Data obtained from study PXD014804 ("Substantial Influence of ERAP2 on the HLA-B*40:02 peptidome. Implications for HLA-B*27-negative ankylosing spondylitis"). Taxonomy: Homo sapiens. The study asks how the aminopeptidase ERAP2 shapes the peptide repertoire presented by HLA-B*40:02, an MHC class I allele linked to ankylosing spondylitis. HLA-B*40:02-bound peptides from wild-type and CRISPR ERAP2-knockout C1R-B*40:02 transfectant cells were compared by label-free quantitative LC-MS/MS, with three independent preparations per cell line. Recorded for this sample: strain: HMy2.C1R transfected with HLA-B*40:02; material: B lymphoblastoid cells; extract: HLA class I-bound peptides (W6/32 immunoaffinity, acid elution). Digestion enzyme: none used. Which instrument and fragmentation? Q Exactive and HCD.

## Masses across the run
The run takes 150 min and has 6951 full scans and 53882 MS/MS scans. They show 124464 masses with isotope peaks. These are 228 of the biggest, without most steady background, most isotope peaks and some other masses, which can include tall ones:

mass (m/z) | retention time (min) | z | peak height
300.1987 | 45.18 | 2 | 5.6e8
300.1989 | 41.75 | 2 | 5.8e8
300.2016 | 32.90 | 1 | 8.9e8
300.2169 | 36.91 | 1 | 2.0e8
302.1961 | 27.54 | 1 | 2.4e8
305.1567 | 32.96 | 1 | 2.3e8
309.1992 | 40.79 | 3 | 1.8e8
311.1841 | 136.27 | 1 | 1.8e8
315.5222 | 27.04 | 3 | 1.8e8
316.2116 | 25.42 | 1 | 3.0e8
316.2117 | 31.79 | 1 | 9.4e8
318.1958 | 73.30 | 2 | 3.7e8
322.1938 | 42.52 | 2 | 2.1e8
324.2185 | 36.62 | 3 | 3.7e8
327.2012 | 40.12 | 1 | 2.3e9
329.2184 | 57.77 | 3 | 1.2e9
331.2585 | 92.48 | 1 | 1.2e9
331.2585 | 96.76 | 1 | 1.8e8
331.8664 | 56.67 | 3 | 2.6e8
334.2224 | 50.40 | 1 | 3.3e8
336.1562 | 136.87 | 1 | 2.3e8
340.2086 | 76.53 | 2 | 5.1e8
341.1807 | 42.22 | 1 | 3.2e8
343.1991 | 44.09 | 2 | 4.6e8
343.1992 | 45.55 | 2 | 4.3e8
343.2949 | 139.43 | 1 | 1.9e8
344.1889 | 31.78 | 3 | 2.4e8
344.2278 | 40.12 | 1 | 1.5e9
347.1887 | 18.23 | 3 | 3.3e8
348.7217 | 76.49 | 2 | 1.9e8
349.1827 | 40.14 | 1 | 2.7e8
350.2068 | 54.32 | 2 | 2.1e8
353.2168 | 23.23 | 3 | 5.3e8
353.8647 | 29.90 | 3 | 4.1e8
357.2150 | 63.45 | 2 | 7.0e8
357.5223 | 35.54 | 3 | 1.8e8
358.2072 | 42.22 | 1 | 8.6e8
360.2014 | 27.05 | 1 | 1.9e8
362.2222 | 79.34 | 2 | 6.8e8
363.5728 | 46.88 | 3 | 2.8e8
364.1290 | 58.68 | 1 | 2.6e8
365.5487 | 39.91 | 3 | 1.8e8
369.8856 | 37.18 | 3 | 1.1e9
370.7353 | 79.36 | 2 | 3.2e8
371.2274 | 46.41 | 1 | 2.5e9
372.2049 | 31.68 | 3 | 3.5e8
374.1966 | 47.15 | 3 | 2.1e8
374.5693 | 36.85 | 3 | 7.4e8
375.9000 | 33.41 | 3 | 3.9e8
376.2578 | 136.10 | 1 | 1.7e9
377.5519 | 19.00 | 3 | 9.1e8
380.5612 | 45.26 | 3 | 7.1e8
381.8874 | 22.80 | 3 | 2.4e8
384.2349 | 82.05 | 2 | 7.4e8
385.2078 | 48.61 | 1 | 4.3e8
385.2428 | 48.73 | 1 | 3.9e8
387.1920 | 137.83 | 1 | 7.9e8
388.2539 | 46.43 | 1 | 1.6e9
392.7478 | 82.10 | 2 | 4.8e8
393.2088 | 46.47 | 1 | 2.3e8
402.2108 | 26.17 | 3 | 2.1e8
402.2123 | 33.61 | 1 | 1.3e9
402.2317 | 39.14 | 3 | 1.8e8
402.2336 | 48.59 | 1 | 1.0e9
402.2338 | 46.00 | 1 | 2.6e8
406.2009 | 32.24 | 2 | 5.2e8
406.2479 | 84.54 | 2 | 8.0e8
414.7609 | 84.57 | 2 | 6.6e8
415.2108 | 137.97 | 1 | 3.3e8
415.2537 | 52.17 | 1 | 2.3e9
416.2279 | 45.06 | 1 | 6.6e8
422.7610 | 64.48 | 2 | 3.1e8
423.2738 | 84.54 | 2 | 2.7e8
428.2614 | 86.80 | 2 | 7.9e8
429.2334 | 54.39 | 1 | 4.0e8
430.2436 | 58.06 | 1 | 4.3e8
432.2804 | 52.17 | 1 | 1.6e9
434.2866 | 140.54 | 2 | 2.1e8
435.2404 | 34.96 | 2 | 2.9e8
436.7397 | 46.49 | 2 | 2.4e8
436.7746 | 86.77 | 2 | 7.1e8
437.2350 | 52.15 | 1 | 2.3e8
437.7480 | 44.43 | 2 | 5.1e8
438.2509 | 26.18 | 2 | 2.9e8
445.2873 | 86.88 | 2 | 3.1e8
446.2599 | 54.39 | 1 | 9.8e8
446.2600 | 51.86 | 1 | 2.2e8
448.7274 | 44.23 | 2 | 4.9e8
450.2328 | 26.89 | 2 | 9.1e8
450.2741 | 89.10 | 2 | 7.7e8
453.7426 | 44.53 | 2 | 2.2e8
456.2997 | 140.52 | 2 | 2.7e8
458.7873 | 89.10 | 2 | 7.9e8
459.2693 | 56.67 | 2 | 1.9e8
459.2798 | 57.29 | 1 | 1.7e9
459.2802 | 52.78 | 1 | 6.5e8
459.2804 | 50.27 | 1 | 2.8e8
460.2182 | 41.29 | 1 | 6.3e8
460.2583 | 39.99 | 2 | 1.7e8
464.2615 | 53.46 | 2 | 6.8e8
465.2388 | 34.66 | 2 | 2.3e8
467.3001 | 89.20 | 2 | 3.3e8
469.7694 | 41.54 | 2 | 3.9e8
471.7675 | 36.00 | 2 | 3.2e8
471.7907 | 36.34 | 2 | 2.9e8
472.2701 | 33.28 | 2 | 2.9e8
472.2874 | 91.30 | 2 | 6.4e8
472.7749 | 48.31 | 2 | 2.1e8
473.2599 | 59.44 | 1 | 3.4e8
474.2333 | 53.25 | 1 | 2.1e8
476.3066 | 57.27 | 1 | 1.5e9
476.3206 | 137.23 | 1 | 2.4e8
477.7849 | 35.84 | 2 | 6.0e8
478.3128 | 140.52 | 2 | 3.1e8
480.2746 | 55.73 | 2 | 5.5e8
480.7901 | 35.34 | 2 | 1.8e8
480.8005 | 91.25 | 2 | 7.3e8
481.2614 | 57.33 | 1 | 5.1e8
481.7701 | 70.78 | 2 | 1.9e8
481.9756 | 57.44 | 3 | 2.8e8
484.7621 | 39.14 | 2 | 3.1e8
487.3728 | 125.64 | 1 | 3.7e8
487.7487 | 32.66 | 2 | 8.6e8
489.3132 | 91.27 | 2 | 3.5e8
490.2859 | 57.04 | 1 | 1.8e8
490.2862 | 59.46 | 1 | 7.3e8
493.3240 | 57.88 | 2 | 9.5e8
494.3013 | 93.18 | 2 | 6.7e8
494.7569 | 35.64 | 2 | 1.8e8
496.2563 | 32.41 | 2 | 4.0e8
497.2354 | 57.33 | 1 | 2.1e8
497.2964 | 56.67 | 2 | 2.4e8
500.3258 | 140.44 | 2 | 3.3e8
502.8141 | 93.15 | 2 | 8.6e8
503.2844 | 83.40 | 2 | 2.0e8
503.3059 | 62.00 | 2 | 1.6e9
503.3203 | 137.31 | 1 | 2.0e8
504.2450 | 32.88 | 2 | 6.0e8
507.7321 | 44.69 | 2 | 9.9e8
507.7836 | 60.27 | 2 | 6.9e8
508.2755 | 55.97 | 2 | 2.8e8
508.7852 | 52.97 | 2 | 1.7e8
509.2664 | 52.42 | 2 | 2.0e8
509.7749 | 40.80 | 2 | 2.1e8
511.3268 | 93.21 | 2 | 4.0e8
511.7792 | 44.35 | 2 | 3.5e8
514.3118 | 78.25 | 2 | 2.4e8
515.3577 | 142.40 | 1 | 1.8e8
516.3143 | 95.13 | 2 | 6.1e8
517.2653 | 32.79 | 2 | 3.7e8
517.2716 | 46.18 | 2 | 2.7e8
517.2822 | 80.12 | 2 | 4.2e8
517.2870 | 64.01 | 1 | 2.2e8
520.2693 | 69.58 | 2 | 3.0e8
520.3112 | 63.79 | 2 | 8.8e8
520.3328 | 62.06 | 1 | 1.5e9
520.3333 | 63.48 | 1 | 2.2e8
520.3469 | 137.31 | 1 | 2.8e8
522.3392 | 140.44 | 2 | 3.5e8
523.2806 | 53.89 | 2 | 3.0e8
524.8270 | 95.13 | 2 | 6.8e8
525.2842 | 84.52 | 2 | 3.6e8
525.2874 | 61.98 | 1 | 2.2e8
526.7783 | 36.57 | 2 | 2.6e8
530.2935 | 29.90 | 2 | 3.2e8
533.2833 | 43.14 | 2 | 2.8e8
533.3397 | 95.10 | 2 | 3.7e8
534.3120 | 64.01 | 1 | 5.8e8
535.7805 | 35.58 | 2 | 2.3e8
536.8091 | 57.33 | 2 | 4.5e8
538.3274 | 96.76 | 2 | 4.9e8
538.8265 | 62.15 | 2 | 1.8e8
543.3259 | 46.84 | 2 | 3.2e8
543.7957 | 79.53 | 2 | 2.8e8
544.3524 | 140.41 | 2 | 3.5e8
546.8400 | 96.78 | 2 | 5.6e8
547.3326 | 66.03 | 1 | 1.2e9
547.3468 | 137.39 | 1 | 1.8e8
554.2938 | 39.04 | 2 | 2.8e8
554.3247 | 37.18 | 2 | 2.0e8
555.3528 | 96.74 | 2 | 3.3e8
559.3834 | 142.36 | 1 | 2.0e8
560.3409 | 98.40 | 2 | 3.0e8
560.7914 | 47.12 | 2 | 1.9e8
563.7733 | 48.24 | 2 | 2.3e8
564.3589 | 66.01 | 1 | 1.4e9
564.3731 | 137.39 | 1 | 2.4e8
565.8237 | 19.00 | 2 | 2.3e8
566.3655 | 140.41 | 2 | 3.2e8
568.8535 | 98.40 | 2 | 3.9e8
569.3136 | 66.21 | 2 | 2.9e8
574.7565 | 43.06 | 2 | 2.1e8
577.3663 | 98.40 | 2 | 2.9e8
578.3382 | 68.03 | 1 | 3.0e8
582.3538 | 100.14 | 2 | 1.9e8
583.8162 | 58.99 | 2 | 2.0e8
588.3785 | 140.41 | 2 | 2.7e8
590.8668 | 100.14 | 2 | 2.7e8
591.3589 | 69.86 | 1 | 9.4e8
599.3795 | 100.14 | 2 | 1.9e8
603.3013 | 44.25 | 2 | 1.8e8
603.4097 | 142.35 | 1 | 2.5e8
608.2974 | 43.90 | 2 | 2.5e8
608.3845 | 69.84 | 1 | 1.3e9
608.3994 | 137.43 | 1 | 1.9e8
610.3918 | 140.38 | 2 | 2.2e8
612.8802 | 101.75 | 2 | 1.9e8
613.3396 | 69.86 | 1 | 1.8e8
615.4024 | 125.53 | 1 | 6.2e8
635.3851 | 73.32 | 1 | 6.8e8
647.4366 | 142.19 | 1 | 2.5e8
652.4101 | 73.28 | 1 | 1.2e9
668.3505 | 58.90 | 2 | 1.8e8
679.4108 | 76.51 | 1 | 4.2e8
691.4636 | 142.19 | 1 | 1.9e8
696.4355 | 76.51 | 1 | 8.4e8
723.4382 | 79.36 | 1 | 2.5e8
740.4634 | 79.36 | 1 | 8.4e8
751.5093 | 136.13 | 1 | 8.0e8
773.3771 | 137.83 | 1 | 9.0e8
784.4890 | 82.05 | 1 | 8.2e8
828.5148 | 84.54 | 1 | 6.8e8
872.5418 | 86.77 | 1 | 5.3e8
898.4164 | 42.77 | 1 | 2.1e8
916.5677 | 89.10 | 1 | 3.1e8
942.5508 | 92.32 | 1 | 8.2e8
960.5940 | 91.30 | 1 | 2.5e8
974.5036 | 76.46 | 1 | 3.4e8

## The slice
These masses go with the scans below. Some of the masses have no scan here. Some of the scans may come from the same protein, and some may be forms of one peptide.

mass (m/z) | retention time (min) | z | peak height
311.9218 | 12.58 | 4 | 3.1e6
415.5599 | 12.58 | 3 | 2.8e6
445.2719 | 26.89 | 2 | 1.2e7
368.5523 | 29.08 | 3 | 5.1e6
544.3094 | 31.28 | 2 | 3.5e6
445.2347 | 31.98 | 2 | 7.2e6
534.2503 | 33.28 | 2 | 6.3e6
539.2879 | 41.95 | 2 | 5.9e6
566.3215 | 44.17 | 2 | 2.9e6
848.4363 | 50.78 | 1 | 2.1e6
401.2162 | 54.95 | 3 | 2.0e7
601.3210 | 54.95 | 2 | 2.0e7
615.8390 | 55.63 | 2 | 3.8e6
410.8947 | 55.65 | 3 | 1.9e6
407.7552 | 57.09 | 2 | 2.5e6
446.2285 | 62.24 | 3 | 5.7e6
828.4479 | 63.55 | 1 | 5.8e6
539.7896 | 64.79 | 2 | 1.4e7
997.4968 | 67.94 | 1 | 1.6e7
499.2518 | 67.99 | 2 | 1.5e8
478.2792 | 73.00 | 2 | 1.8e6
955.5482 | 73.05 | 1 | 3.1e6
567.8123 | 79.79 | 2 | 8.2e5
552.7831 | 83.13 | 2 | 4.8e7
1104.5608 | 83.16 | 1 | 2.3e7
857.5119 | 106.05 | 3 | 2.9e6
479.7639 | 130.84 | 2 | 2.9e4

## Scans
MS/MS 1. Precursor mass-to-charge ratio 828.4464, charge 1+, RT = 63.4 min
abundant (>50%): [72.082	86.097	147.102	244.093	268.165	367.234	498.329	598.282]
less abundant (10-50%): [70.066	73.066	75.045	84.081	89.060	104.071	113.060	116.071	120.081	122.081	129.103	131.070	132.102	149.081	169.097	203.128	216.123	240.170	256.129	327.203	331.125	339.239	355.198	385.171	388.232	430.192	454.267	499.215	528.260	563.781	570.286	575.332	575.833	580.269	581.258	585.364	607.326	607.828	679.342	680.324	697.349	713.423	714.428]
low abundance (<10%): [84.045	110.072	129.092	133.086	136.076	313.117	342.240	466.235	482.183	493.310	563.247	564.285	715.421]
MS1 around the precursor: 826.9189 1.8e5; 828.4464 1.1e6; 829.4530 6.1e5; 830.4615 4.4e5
Candidate: NESPAVVL
Certainty: confident
From: Protein SON (SON, P18583)
Peak identities: Imm-P = 70.066, Imm-V = 72.082, Imm-E-H2O = 84.045, Imm-L/I = 86.097, y1+ = 132.102, b2+ = 244.093, int SPA = 256.129, int PAV = 268.165, b3+ = 331.125, int SPAV = 355.198, int PAVV = 367.234, int ESPA = 385.171, y5+ = 498.329, b5+ = 499.215, a6+ = 570.286, b6-H2O+ = 580.269, b6-NH3+ = 581.258, y6+ = 585.364, b6+ = 598.282, b7-H2O+ = 679.342, b7-NH3+ = 680.324, b7+ = 697.349

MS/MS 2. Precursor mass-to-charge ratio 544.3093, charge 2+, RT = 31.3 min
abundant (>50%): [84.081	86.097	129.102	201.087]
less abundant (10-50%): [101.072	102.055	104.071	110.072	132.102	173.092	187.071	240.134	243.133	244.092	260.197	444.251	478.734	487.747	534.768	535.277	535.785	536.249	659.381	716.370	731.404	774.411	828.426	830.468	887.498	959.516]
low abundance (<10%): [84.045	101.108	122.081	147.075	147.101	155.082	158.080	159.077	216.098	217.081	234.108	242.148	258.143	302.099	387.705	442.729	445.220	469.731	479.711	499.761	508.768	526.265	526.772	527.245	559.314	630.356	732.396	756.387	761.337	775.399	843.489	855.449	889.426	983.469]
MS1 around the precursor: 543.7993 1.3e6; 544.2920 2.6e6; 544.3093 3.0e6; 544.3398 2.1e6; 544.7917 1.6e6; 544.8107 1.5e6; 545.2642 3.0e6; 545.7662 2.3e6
Candidate: KEVTAAREAL
Certainty: fairly confident
From: Pre-mRNA-processing factor 19 (PRPF19, Q9UMS4)
Peak identities: Imm-E-H2O = 84.045, Imm-K-NH3 = 84.081, Imm-L/I = 86.097, a1+ = 101.108, Imm-E = 102.055, y1+ = 132.102, b2-H2O+ = 240.134, b2+ = 258.143, y5+ = 559.314, y6+ = 630.356, y7+ = 731.404, y8+ = 830.468, y9+ = 959.516

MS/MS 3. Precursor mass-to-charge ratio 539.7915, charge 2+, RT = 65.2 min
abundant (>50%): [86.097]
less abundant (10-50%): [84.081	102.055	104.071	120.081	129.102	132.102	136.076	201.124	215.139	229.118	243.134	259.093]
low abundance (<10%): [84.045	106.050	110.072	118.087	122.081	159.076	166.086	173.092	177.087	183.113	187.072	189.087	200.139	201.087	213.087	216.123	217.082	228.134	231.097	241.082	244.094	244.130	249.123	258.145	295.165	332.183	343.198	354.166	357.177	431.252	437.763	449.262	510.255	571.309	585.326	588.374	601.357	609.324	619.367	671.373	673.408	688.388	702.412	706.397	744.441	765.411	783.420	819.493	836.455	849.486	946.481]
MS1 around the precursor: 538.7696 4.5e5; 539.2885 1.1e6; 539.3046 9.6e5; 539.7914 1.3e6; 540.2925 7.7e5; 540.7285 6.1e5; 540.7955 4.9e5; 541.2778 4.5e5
Candidate: IENIVDKTF
Certainty: confident
From: Large subunit GTPase 1 homolog (LSG1, Q9H089)
Peak identities: Imm-E-H2O = 84.045, Imm-K-NH3 = 84.081, Imm-L/I = 86.097, Imm-E = 102.055, Imm-F = 120.081, y1+ = 166.086, a2+ = 215.139, b2+ = 243.134, y2-H2O+ = 249.123, int VDK = 343.198, b3+ = 357.177, y4+ = 510.255, y5+ = 609.324, y7+ = 836.455

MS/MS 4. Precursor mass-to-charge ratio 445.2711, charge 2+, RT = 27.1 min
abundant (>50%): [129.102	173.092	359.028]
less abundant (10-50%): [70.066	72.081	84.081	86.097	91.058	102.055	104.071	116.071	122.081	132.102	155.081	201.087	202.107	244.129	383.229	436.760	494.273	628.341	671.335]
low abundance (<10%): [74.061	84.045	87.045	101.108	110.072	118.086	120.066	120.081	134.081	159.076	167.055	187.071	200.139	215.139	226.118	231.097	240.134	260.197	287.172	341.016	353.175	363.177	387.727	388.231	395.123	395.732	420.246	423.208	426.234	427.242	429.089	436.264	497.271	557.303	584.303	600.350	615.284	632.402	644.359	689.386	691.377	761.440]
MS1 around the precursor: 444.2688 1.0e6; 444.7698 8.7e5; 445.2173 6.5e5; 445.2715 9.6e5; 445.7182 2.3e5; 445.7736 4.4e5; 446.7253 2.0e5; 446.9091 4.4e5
Candidate: KELVSSKV
Certainty: fairly confident
From: Perilipin-3 (PLIN3, O60664)
Peak identities: Imm-V = 72.081, Imm-E-H2O = 84.045, Imm-K-NH3 = 84.081, Imm-L/I = 86.097, a1+ = 101.108, Imm-E = 102.055, y1+ = 118.086, b2-H2O+ = 240.134, y4+ = 420.246, precursor-H2O++ = 436.264, precursor-NH3++ = 436.760, y6+ = 632.402, b6+ = 644.359, y7+ = 761.440

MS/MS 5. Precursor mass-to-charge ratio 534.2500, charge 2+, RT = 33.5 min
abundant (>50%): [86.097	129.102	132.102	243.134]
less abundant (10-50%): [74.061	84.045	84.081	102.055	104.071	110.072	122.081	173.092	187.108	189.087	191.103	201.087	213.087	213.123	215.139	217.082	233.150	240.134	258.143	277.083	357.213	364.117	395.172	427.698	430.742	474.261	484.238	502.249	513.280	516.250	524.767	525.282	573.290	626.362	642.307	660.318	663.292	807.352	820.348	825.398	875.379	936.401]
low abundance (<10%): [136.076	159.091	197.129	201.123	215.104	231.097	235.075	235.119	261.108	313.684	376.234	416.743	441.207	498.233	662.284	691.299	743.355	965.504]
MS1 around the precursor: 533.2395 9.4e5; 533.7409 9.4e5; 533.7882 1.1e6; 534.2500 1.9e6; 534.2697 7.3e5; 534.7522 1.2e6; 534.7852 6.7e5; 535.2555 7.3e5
Candidate: KEVSESM[+15.9949]EL
Certainty: confident
From: Eukaryotic translation initiation factor 5B (EIF5B, O60841)
Peak identities: Imm-E-H2O = 84.045, Imm-K-NH3 = 84.081, Imm-L/I = 86.097, Imm-E = 102.055, y1+ = 132.102, b2-H2O+ = 240.134, y2-H2O+ = 243.134, b2+ = 258.143, b3+ = 357.213, int ESM[+15.9949] = 364.117, b7-H2O++ = 395.172, precursor-CH4SO++ = 502.249, b5+ = 573.290, b6-H2O+ = 642.307, b6+ = 660.318, b7-CH4SO+ = 743.355, b7+ = 807.352, b8+ = 936.401

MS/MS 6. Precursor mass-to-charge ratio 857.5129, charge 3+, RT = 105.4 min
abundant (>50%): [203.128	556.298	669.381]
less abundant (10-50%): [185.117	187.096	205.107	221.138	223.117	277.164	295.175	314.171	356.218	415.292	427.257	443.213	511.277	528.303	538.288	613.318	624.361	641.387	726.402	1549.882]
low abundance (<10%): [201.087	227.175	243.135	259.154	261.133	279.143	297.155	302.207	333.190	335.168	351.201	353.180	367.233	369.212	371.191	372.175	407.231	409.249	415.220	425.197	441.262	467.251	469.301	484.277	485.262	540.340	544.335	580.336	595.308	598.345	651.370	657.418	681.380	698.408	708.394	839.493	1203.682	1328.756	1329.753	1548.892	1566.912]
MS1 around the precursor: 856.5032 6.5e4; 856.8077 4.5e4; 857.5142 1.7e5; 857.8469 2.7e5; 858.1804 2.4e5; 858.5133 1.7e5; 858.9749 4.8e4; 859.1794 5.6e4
Candidate: none found

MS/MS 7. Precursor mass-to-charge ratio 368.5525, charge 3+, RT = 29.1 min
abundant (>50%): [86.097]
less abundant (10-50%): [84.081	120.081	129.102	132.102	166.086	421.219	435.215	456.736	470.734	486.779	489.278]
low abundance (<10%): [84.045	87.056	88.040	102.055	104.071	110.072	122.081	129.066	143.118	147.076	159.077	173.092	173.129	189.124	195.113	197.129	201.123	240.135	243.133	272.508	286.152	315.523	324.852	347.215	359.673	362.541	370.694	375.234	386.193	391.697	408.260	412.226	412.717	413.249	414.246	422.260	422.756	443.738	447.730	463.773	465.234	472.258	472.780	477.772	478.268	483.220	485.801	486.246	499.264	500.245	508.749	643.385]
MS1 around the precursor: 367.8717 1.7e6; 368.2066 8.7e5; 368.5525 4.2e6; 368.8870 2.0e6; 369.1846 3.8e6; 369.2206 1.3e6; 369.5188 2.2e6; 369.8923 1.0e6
Candidate: REKTKSLEI
Certainty: confident
From: Zinc finger CCCH domain-containing protein 13 (ZC3H13, Q5T200)
Peak identities: Imm-E-H2O = 84.045, Imm-K-NH3 = 84.081, Imm-L/I = 86.097, Imm-E = 102.055, y1+ = 132.102, y2-H2O+ = 243.133, b2+ = 286.152, b7-H2O++ = 413.249, b3+ = 414.246, b7++ = 422.260, b8-H2O++ = 477.772, b8-NH3++ = 478.268, b8++ = 486.779, b5+ = 643.385

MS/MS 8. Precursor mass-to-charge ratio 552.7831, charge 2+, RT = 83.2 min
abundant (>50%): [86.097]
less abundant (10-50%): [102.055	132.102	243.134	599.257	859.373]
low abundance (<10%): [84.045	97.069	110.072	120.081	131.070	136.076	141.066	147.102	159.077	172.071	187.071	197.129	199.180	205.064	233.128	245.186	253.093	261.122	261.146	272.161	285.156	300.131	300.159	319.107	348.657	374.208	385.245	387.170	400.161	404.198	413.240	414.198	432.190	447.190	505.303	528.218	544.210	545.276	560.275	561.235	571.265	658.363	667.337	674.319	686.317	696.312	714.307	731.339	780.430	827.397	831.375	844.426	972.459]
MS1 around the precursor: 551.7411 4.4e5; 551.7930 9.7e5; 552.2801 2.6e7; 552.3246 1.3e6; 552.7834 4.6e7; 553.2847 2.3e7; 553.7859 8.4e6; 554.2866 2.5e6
Candidate: GEIIM[+15.9949]GNIEL
Certainty: confident
From: ATP-dependent RNA helicase DDX3X (DDX3X, O00571) (or a close relative)
Peak identities: Imm-E-H2O = 84.045, Imm-L/I = 86.097, Imm-E = 102.055, y1+ = 132.102, a2+ = 159.077, int GN = 172.071, b2+ = 187.071, int M[+15.9949]G = 205.064, y2-H2O+ = 243.134, y2+ = 261.146, a3+ = 272.161, int GNI = 285.156, b3+ = 300.159, int M[+15.9949]GN = 319.107, a4+ = 385.245, b4+ = 413.240, int GNIE = 414.198, int IM[+15.9949]GN = 432.190, b5+ = 560.275, b7-CH4SO+ = 667.337, y6-H2O+ = 674.319, b7-NH3+ = 714.307, b7+ = 731.339, b8-CH4SO+ = 780.430, b8-NH3+ = 827.397, b8+ = 844.426
Probably co-isolated: HDFQAPYLL, 2+, precursor 552.28. Ions: y2+ = 245.186, b2+ = 253.093, b3+ = 400.161, y4+ = 505.303, b4+ = 528.218, b5+ = 599.257, b6+ = 696.312, b7+ = 859.373, b8+ = 972.459

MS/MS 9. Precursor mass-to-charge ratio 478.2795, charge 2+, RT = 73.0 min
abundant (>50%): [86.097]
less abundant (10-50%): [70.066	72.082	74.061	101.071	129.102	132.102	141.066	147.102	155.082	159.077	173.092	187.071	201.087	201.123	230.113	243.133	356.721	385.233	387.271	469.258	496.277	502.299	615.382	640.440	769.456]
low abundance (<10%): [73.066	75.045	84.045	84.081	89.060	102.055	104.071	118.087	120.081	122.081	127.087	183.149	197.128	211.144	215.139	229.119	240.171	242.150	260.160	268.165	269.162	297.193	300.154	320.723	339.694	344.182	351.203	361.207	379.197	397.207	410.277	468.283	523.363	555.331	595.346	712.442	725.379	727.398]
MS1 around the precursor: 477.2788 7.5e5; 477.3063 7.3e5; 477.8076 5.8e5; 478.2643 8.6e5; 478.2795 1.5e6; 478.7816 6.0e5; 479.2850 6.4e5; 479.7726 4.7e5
Candidate: VEGPIVTQI
Certainty: fairly confident
From: Eukaryotic translation initiation factor 5B (EIF5B, O60841)
Peak identities: Imm-P = 70.066, Imm-V = 72.082, Imm-T = 74.061, Imm-E-H2O = 84.045, Imm-L/I = 86.097, Imm-Q = 101.071, Imm-E = 102.055, y1+ = 132.102, a2+ = 201.123, b2+ = 229.119, y2-H2O+ = 242.150, y2-NH3+ = 243.133, y2+ = 260.160, int GPI = 268.165, y3-NH3+ = 344.182, y3+ = 361.207, int EGPI = 397.207, a5+ = 468.283, b5+ = 496.277, b6+ = 595.346

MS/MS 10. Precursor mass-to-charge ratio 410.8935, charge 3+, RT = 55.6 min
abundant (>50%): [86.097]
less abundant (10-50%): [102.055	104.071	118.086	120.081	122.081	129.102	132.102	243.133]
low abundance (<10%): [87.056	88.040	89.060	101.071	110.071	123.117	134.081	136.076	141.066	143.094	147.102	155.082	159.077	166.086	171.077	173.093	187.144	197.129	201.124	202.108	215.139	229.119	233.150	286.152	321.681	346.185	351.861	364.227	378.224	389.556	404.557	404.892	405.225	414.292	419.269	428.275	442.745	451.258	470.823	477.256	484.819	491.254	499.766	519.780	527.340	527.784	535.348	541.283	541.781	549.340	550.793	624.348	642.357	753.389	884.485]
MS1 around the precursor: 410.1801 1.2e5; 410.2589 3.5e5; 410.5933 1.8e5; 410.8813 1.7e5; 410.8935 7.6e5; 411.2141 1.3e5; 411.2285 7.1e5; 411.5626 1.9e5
Candidate: REKIDLENTL
Certainty: confident
From: Coiled-coil domain-containing protein 6 (CCDC6, Q16204)
Peak identities: Imm-L/I = 86.097, Imm-N = 87.056, Imm-D = 88.040, Imm-E = 102.055, y1+ = 132.102, int ID-CO = 201.124, y2-H2O+ = 215.139, int ID = 229.119, y2+ = 233.150, int LE = 243.133, b2+ = 286.152, b5++ = 321.681, b6++ = 378.224, precursor-H2O+++ = 404.892, precursor-H2O+++ isotope = 405.225, b7++ = 442.745, b8-NH3++ = 491.254, b8++ = 499.766, b9-H2O++ = 541.283, b9-NH3++ = 541.781, b5-H2O+ = 624.348, b5+ = 642.357, b7+ = 884.485

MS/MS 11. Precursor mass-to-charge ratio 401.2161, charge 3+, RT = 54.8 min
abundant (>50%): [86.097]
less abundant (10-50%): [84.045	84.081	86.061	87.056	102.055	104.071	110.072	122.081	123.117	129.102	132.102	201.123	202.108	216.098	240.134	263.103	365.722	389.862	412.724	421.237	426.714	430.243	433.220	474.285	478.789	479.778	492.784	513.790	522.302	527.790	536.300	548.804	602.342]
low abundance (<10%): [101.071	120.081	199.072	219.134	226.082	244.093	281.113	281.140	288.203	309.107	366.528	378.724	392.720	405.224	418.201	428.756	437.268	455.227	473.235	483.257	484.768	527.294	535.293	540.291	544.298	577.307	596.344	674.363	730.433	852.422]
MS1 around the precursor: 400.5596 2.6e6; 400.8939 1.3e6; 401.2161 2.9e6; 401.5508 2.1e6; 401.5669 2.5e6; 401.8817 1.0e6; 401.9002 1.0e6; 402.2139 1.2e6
Candidate: NEVEKQWRL
Certainty: confident
From: Ninjurin-2 (NINJ2, Q9NZG7)
Peak identities: Imm-E-H2O = 84.045, Imm-K-NH3 = 84.081, Imm-L/I = 86.097, a1+ = 87.056, Imm-Q = 101.071, Imm-E = 102.055, y1+ = 132.102, a2+ = 216.098, b2-H2O+ = 226.082, b2+ = 244.093, y2+ = 288.203, y5++ = 365.722, y6-H2O++ = 421.237, y6++ = 430.243, y3+ = 474.285, y7++ = 479.778, y8-H2O++ = 535.293, y8++ = 544.298, y4+ = 602.342, y5+ = 730.433

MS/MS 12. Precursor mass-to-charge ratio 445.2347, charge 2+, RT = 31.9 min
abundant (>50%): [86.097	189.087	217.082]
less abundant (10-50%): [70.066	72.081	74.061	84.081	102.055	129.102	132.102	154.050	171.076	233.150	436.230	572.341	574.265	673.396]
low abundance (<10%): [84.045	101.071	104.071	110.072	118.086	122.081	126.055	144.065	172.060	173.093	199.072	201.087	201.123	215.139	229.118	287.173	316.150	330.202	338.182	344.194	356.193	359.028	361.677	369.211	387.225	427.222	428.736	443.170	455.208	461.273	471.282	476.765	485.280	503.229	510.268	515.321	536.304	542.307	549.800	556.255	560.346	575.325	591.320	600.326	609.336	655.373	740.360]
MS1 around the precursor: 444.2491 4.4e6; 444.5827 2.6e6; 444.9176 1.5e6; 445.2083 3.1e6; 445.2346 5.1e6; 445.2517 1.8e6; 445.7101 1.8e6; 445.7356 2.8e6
Candidate: SETGKGPTL
Certainty: confident
From: Putative Polycomb group protein ASXL2 (ASXL2, Q76L83)
Peak identities: Imm-P = 70.066, Imm-T = 74.061, Imm-E-H2O = 84.045, Imm-K-NH3 = 84.081, Imm-L/I = 86.097, Imm-E = 102.055, y1+ = 132.102, a2+ = 189.087, b2-H2O+ = 199.072, y2-H2O+ = 215.139, b2+ = 217.082, y2+ = 233.150, int TGK = 287.173, y3+ = 330.202, int TGKG = 344.194, y4-H2O+ = 369.211, y4+ = 387.225, precursor-H2O++ = 436.230, y5+ = 515.321, y6+ = 572.341, y7-H2O+ = 655.373, b8-H2O+ = 740.360

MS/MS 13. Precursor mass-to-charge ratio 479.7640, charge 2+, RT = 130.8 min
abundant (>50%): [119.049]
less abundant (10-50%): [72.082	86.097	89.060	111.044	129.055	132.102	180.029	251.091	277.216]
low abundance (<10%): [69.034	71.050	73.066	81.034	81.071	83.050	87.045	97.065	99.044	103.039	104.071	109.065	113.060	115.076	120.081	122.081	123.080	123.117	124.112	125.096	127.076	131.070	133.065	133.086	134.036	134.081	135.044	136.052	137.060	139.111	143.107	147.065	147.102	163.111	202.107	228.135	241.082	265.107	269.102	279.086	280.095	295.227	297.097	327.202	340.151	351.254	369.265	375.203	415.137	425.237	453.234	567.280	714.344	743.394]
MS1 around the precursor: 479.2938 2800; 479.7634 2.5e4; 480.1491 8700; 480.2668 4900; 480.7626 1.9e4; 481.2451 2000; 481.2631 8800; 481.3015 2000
Candidate: [-17.0265]-QEVINFLL
Certainty: leaning
From: CCR4-NOT transcription complex subunit 9 (CNOT9, Q92600), if the peptide is right
Peak identities: Imm-V = 72.082, Imm-L/I = 86.097, Imm-F = 120.081, y1+ = 132.102, b2+ = 241.082, b3+ = 340.151, a4+ = 425.237, b4+ = 453.234, b5+ = 567.280, b6+ = 714.344

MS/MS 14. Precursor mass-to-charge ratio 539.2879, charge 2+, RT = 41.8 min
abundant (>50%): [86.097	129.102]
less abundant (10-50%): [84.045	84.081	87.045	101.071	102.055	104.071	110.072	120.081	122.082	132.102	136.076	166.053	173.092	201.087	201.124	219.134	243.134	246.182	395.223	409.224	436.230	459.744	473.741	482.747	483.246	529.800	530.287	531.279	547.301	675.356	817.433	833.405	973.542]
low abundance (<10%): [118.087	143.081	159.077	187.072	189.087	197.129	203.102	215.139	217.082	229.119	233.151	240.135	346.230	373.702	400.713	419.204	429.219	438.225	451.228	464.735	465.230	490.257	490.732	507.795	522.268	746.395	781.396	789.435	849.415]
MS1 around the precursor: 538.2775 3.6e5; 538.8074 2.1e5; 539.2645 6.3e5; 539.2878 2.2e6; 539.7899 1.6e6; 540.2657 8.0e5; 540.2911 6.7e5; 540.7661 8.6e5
Candidate: RDFKQAAEL
Certainty: confident
From: 26S proteasome non-ATPase regulatory subunit 6 (PSMD6, Q15008)
Peak identities: Imm-E-H2O = 84.045, Imm-K-NH3 = 84.081, Imm-L/I = 86.097, Imm-Q = 101.071, Imm-E = 102.055, Imm-F = 120.081, y1+ = 132.102, y2-H2O+ = 243.134, b6++ = 373.702, b7++ = 409.224, b3+ = 419.204, b8-H2O++ = 464.735, b8-NH3++ = 465.230, b8++ = 473.741, precursor-H2O++ = 530.287, y5+ = 531.279, b4+ = 547.301, b5+ = 675.356, b6+ = 746.395, a7+ = 789.435, b7+ = 817.433

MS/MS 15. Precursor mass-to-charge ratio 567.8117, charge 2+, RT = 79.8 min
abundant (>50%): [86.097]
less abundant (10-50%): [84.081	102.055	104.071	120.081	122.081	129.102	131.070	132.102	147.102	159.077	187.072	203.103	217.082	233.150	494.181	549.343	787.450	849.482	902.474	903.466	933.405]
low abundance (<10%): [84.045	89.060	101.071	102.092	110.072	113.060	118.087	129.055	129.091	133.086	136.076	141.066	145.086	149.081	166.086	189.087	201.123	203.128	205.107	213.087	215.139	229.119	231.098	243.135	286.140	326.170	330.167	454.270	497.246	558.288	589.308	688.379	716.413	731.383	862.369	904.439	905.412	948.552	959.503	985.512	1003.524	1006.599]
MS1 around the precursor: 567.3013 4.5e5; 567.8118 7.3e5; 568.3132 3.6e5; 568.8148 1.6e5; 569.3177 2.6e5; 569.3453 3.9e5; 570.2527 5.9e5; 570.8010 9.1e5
Candidate: GEVFRVVDTL
Certainty: confident
From: Tight junction protein 2 (TJP2, Q9UDY2) (or a close relative)
Peak identities: Imm-E-H2O = 84.045, Imm-L/I = 86.097, Imm-E = 102.055, Imm-F = 120.081, y1+ = 132.102, a2+ = 159.077, b2+ = 187.072, int DT-CO = 189.087, int EV-CO = 201.123, y2-H2O+ = 215.139, int DT = 217.082, int EV = 229.119, y2+ = 233.150, b3+ = 286.140, y3-H2O+ = 330.167, b5+ = 589.308, b6+ = 688.379, b7+ = 787.450, y7+ = 849.482, b8+ = 902.474, y8+ = 948.552, b9-H2O+ = 985.512, b9+ = 1003.524

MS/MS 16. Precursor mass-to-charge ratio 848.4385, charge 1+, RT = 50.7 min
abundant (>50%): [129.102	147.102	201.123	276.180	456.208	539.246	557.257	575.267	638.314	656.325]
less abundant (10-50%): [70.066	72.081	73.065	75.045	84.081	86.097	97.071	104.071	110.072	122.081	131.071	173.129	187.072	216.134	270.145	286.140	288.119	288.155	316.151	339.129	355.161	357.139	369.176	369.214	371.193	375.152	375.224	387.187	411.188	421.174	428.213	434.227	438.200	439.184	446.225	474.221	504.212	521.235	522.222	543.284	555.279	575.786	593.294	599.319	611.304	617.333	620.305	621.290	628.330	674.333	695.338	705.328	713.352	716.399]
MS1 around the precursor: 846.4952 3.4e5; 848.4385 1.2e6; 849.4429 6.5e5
Candidate: GETSVTVGV
Certainty: confident
From: Protein SON (SON, P18583)
Peak identities: Imm-V = 72.081, b2+ = 187.072, int TSV-H2O = 270.145, b3+ = 288.119, int TSV = 288.155, b4-H2O+ = 357.139, b4+ = 375.152, y4+ = 375.224, a5+ = 446.225, b5-H2O+ = 456.208, b5+ = 474.221, b6-H2O+ = 557.257, b6+ = 575.267, b7-H2O+ = 656.325, b7+ = 674.333, b8-H2O+ = 713.352

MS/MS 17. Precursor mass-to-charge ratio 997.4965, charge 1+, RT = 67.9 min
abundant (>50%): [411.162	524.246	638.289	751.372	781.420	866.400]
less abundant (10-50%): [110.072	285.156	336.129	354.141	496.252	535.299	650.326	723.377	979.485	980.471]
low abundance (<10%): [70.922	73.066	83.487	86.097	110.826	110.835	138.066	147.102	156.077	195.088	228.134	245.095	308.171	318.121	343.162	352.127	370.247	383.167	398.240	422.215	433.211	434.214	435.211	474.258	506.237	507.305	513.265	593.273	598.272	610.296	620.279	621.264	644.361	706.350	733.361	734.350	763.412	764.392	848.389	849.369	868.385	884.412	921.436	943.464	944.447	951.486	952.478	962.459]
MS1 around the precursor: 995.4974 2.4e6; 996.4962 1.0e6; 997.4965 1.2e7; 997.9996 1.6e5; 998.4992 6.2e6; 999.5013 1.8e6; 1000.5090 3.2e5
Candidate: SEHGINIDL
Certainty: confident
From: Protein SON (SON, P18583)
Peak identities: Imm-L/I = 86.097, Imm-H = 110.072, int HG = 195.088, int IN = 228.134, int GIN = 285.156, int HGI = 308.171, int NID = 343.162, b3+ = 354.141, a4+ = 383.167, int GINI = 398.240, b4+ = 411.162, int HGIN = 422.215, y4+ = 474.258, a5+ = 496.252, b5-H2O+ = 506.237, b5+ = 524.246, a6+ = 610.296, b6-H2O+ = 620.279, b6-NH3+ = 621.264, b6+ = 638.289, y6+ = 644.361, a7+ = 723.377, b7-H2O+ = 733.361, b7-NH3+ = 734.350, b7+ = 751.372, y7-H2O+ = 763.412, y7-NH3+ = 764.392, y7+ = 781.420, b8-H2O+ = 848.389, b8-NH3+ = 849.369, b8+ = 866.400, precursor-H2O+ = 979.485, precursor-NH3+ = 980.471

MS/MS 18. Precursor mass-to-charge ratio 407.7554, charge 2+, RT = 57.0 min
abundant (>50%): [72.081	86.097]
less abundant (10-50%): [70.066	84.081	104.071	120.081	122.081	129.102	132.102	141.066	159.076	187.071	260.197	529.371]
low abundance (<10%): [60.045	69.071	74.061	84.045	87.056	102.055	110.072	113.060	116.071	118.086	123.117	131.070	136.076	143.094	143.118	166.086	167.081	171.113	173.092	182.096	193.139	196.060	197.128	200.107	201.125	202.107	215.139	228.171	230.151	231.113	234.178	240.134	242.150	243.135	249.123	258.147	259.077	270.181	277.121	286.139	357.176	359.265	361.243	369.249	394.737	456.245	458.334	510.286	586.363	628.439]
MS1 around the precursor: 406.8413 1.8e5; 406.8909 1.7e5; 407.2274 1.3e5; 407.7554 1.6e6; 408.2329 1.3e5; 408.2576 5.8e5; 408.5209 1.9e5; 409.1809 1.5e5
Candidate: GEVAVVKL
Certainty: confident
From: Serine/threonine-protein kinase MRCK alpha (CDC42BPA, Q5VT25)
Peak identities: Imm-V = 72.081, Imm-E-H2O = 84.045, Imm-K-NH3 = 84.081, Imm-L/I = 86.097, Imm-E = 102.055, y1+ = 132.102, int VA-CO = 143.118, a2+ = 159.076, int VA = 171.113, b2+ = 187.071, int VK = 228.171, a3+ = 258.147, y2+ = 260.197, int VAV = 270.181, b3+ = 286.139, b4+ = 357.176, y3+ = 359.265, int VAVV = 369.249, b5+ = 456.245, y4+ = 458.334, y5+ = 529.371, y6+ = 628.439

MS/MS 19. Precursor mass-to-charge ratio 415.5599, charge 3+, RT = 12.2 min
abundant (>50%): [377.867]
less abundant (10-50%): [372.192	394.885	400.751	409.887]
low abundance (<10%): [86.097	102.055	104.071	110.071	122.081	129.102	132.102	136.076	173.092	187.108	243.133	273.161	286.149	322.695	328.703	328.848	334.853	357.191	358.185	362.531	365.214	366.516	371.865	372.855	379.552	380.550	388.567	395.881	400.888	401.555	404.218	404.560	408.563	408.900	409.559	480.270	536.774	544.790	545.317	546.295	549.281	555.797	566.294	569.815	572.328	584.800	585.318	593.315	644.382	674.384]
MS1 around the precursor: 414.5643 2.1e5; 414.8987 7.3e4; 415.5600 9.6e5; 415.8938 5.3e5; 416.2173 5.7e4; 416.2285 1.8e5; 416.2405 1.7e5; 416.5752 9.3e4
Candidate: REREKEREL
Certainty: confident
From: Zinc finger CCCH domain-containing protein 13 (ZC3H13, Q5T200) (or a close relative)
Peak identities: Imm-L/I = 86.097, Imm-E = 102.055, y1+ = 132.102, y2-H2O+ = 243.133, b2+ = 286.149, precursor-H2O+++ = 409.559, precursor-NH3+++ = 409.887, y7++ = 480.270, y8++ = 544.790, y4+ = 546.295, y5+ = 674.384

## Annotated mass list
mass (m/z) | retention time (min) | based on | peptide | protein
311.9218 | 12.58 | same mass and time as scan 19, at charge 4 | REREKEREL | ZC3H13 (or a close relative)
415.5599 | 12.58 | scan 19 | REREKEREL | ZC3H13 (or a close relative)
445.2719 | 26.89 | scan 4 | KELVSSKV | PLIN3
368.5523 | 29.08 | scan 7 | REKTKSLEI | ZC3H13
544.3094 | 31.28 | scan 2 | KEVTAAREAL | PRPF19
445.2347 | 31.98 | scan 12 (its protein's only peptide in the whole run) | SETGKGPTL | ASXL2 (rests on one peptide)
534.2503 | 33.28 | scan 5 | KEVSESM[+15.9949]EL | EIF5B
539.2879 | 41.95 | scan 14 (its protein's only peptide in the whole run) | RDFKQAAEL | PSMD6 (rests on one peptide)
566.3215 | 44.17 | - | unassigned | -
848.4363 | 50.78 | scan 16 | GETSVTVGV | SON
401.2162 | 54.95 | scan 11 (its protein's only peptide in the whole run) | NEVEKQWRL | NINJ2 (rests on one peptide)
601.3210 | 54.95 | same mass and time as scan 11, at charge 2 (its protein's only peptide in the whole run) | NEVEKQWRL | NINJ2 (rests on one peptide)
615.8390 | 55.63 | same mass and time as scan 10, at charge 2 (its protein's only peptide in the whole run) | REKIDLENTL | CCDC6 (rests on one peptide)
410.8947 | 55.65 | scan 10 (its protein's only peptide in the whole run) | REKIDLENTL | CCDC6 (rests on one peptide)
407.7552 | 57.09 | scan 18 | GEVAVVKL | CDC42BPA
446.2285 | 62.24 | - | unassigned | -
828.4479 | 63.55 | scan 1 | NESPAVVL | SON
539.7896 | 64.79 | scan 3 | IENIVDKTF | LSG1
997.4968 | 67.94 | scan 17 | SEHGINIDL | SON
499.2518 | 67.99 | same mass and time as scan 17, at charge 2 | SEHGINIDL | SON
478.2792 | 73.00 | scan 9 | VEGPIVTQI | EIF5B
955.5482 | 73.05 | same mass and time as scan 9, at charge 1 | VEGPIVTQI | EIF5B
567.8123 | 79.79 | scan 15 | GEVFRVVDTL | TJP2 (or a close relative)
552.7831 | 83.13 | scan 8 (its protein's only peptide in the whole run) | GEIIM[+15.9949]GNIEL | DDX3X (or a close relative) (rests on one peptide)
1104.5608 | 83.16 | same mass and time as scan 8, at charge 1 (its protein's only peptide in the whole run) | GEIIM[+15.9949]GNIEL | DDX3X (or a close relative) (rests on one peptide)
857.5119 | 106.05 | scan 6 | unassigned | -
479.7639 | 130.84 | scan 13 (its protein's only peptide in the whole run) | [-17.0265]-QEVINFLL (uncertain) | CNOT9, if the peptide is right (rests on one peptide)

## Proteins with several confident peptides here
- Scans 1, 16 and 17: 3 peptides of Protein SON (SON, P18583). These scans cover residues 180-187, 697-705 and 1526-1534 of its 2426 residues.
- Scans 5 and 9: 2 peptides of Eukaryotic translation initiation factor 5B (EIF5B, O60841). These scans cover residues 461-469 and 893-901 of its 1220 residues.
- Scans 7 and 19: 2 peptides of Zinc finger CCCH domain-containing protein 13 (ZC3H13, Q5T200). These scans cover residues 699-707 and 1235-1243 of its 1668 residues. 1 of the peptides could also come from a close relative.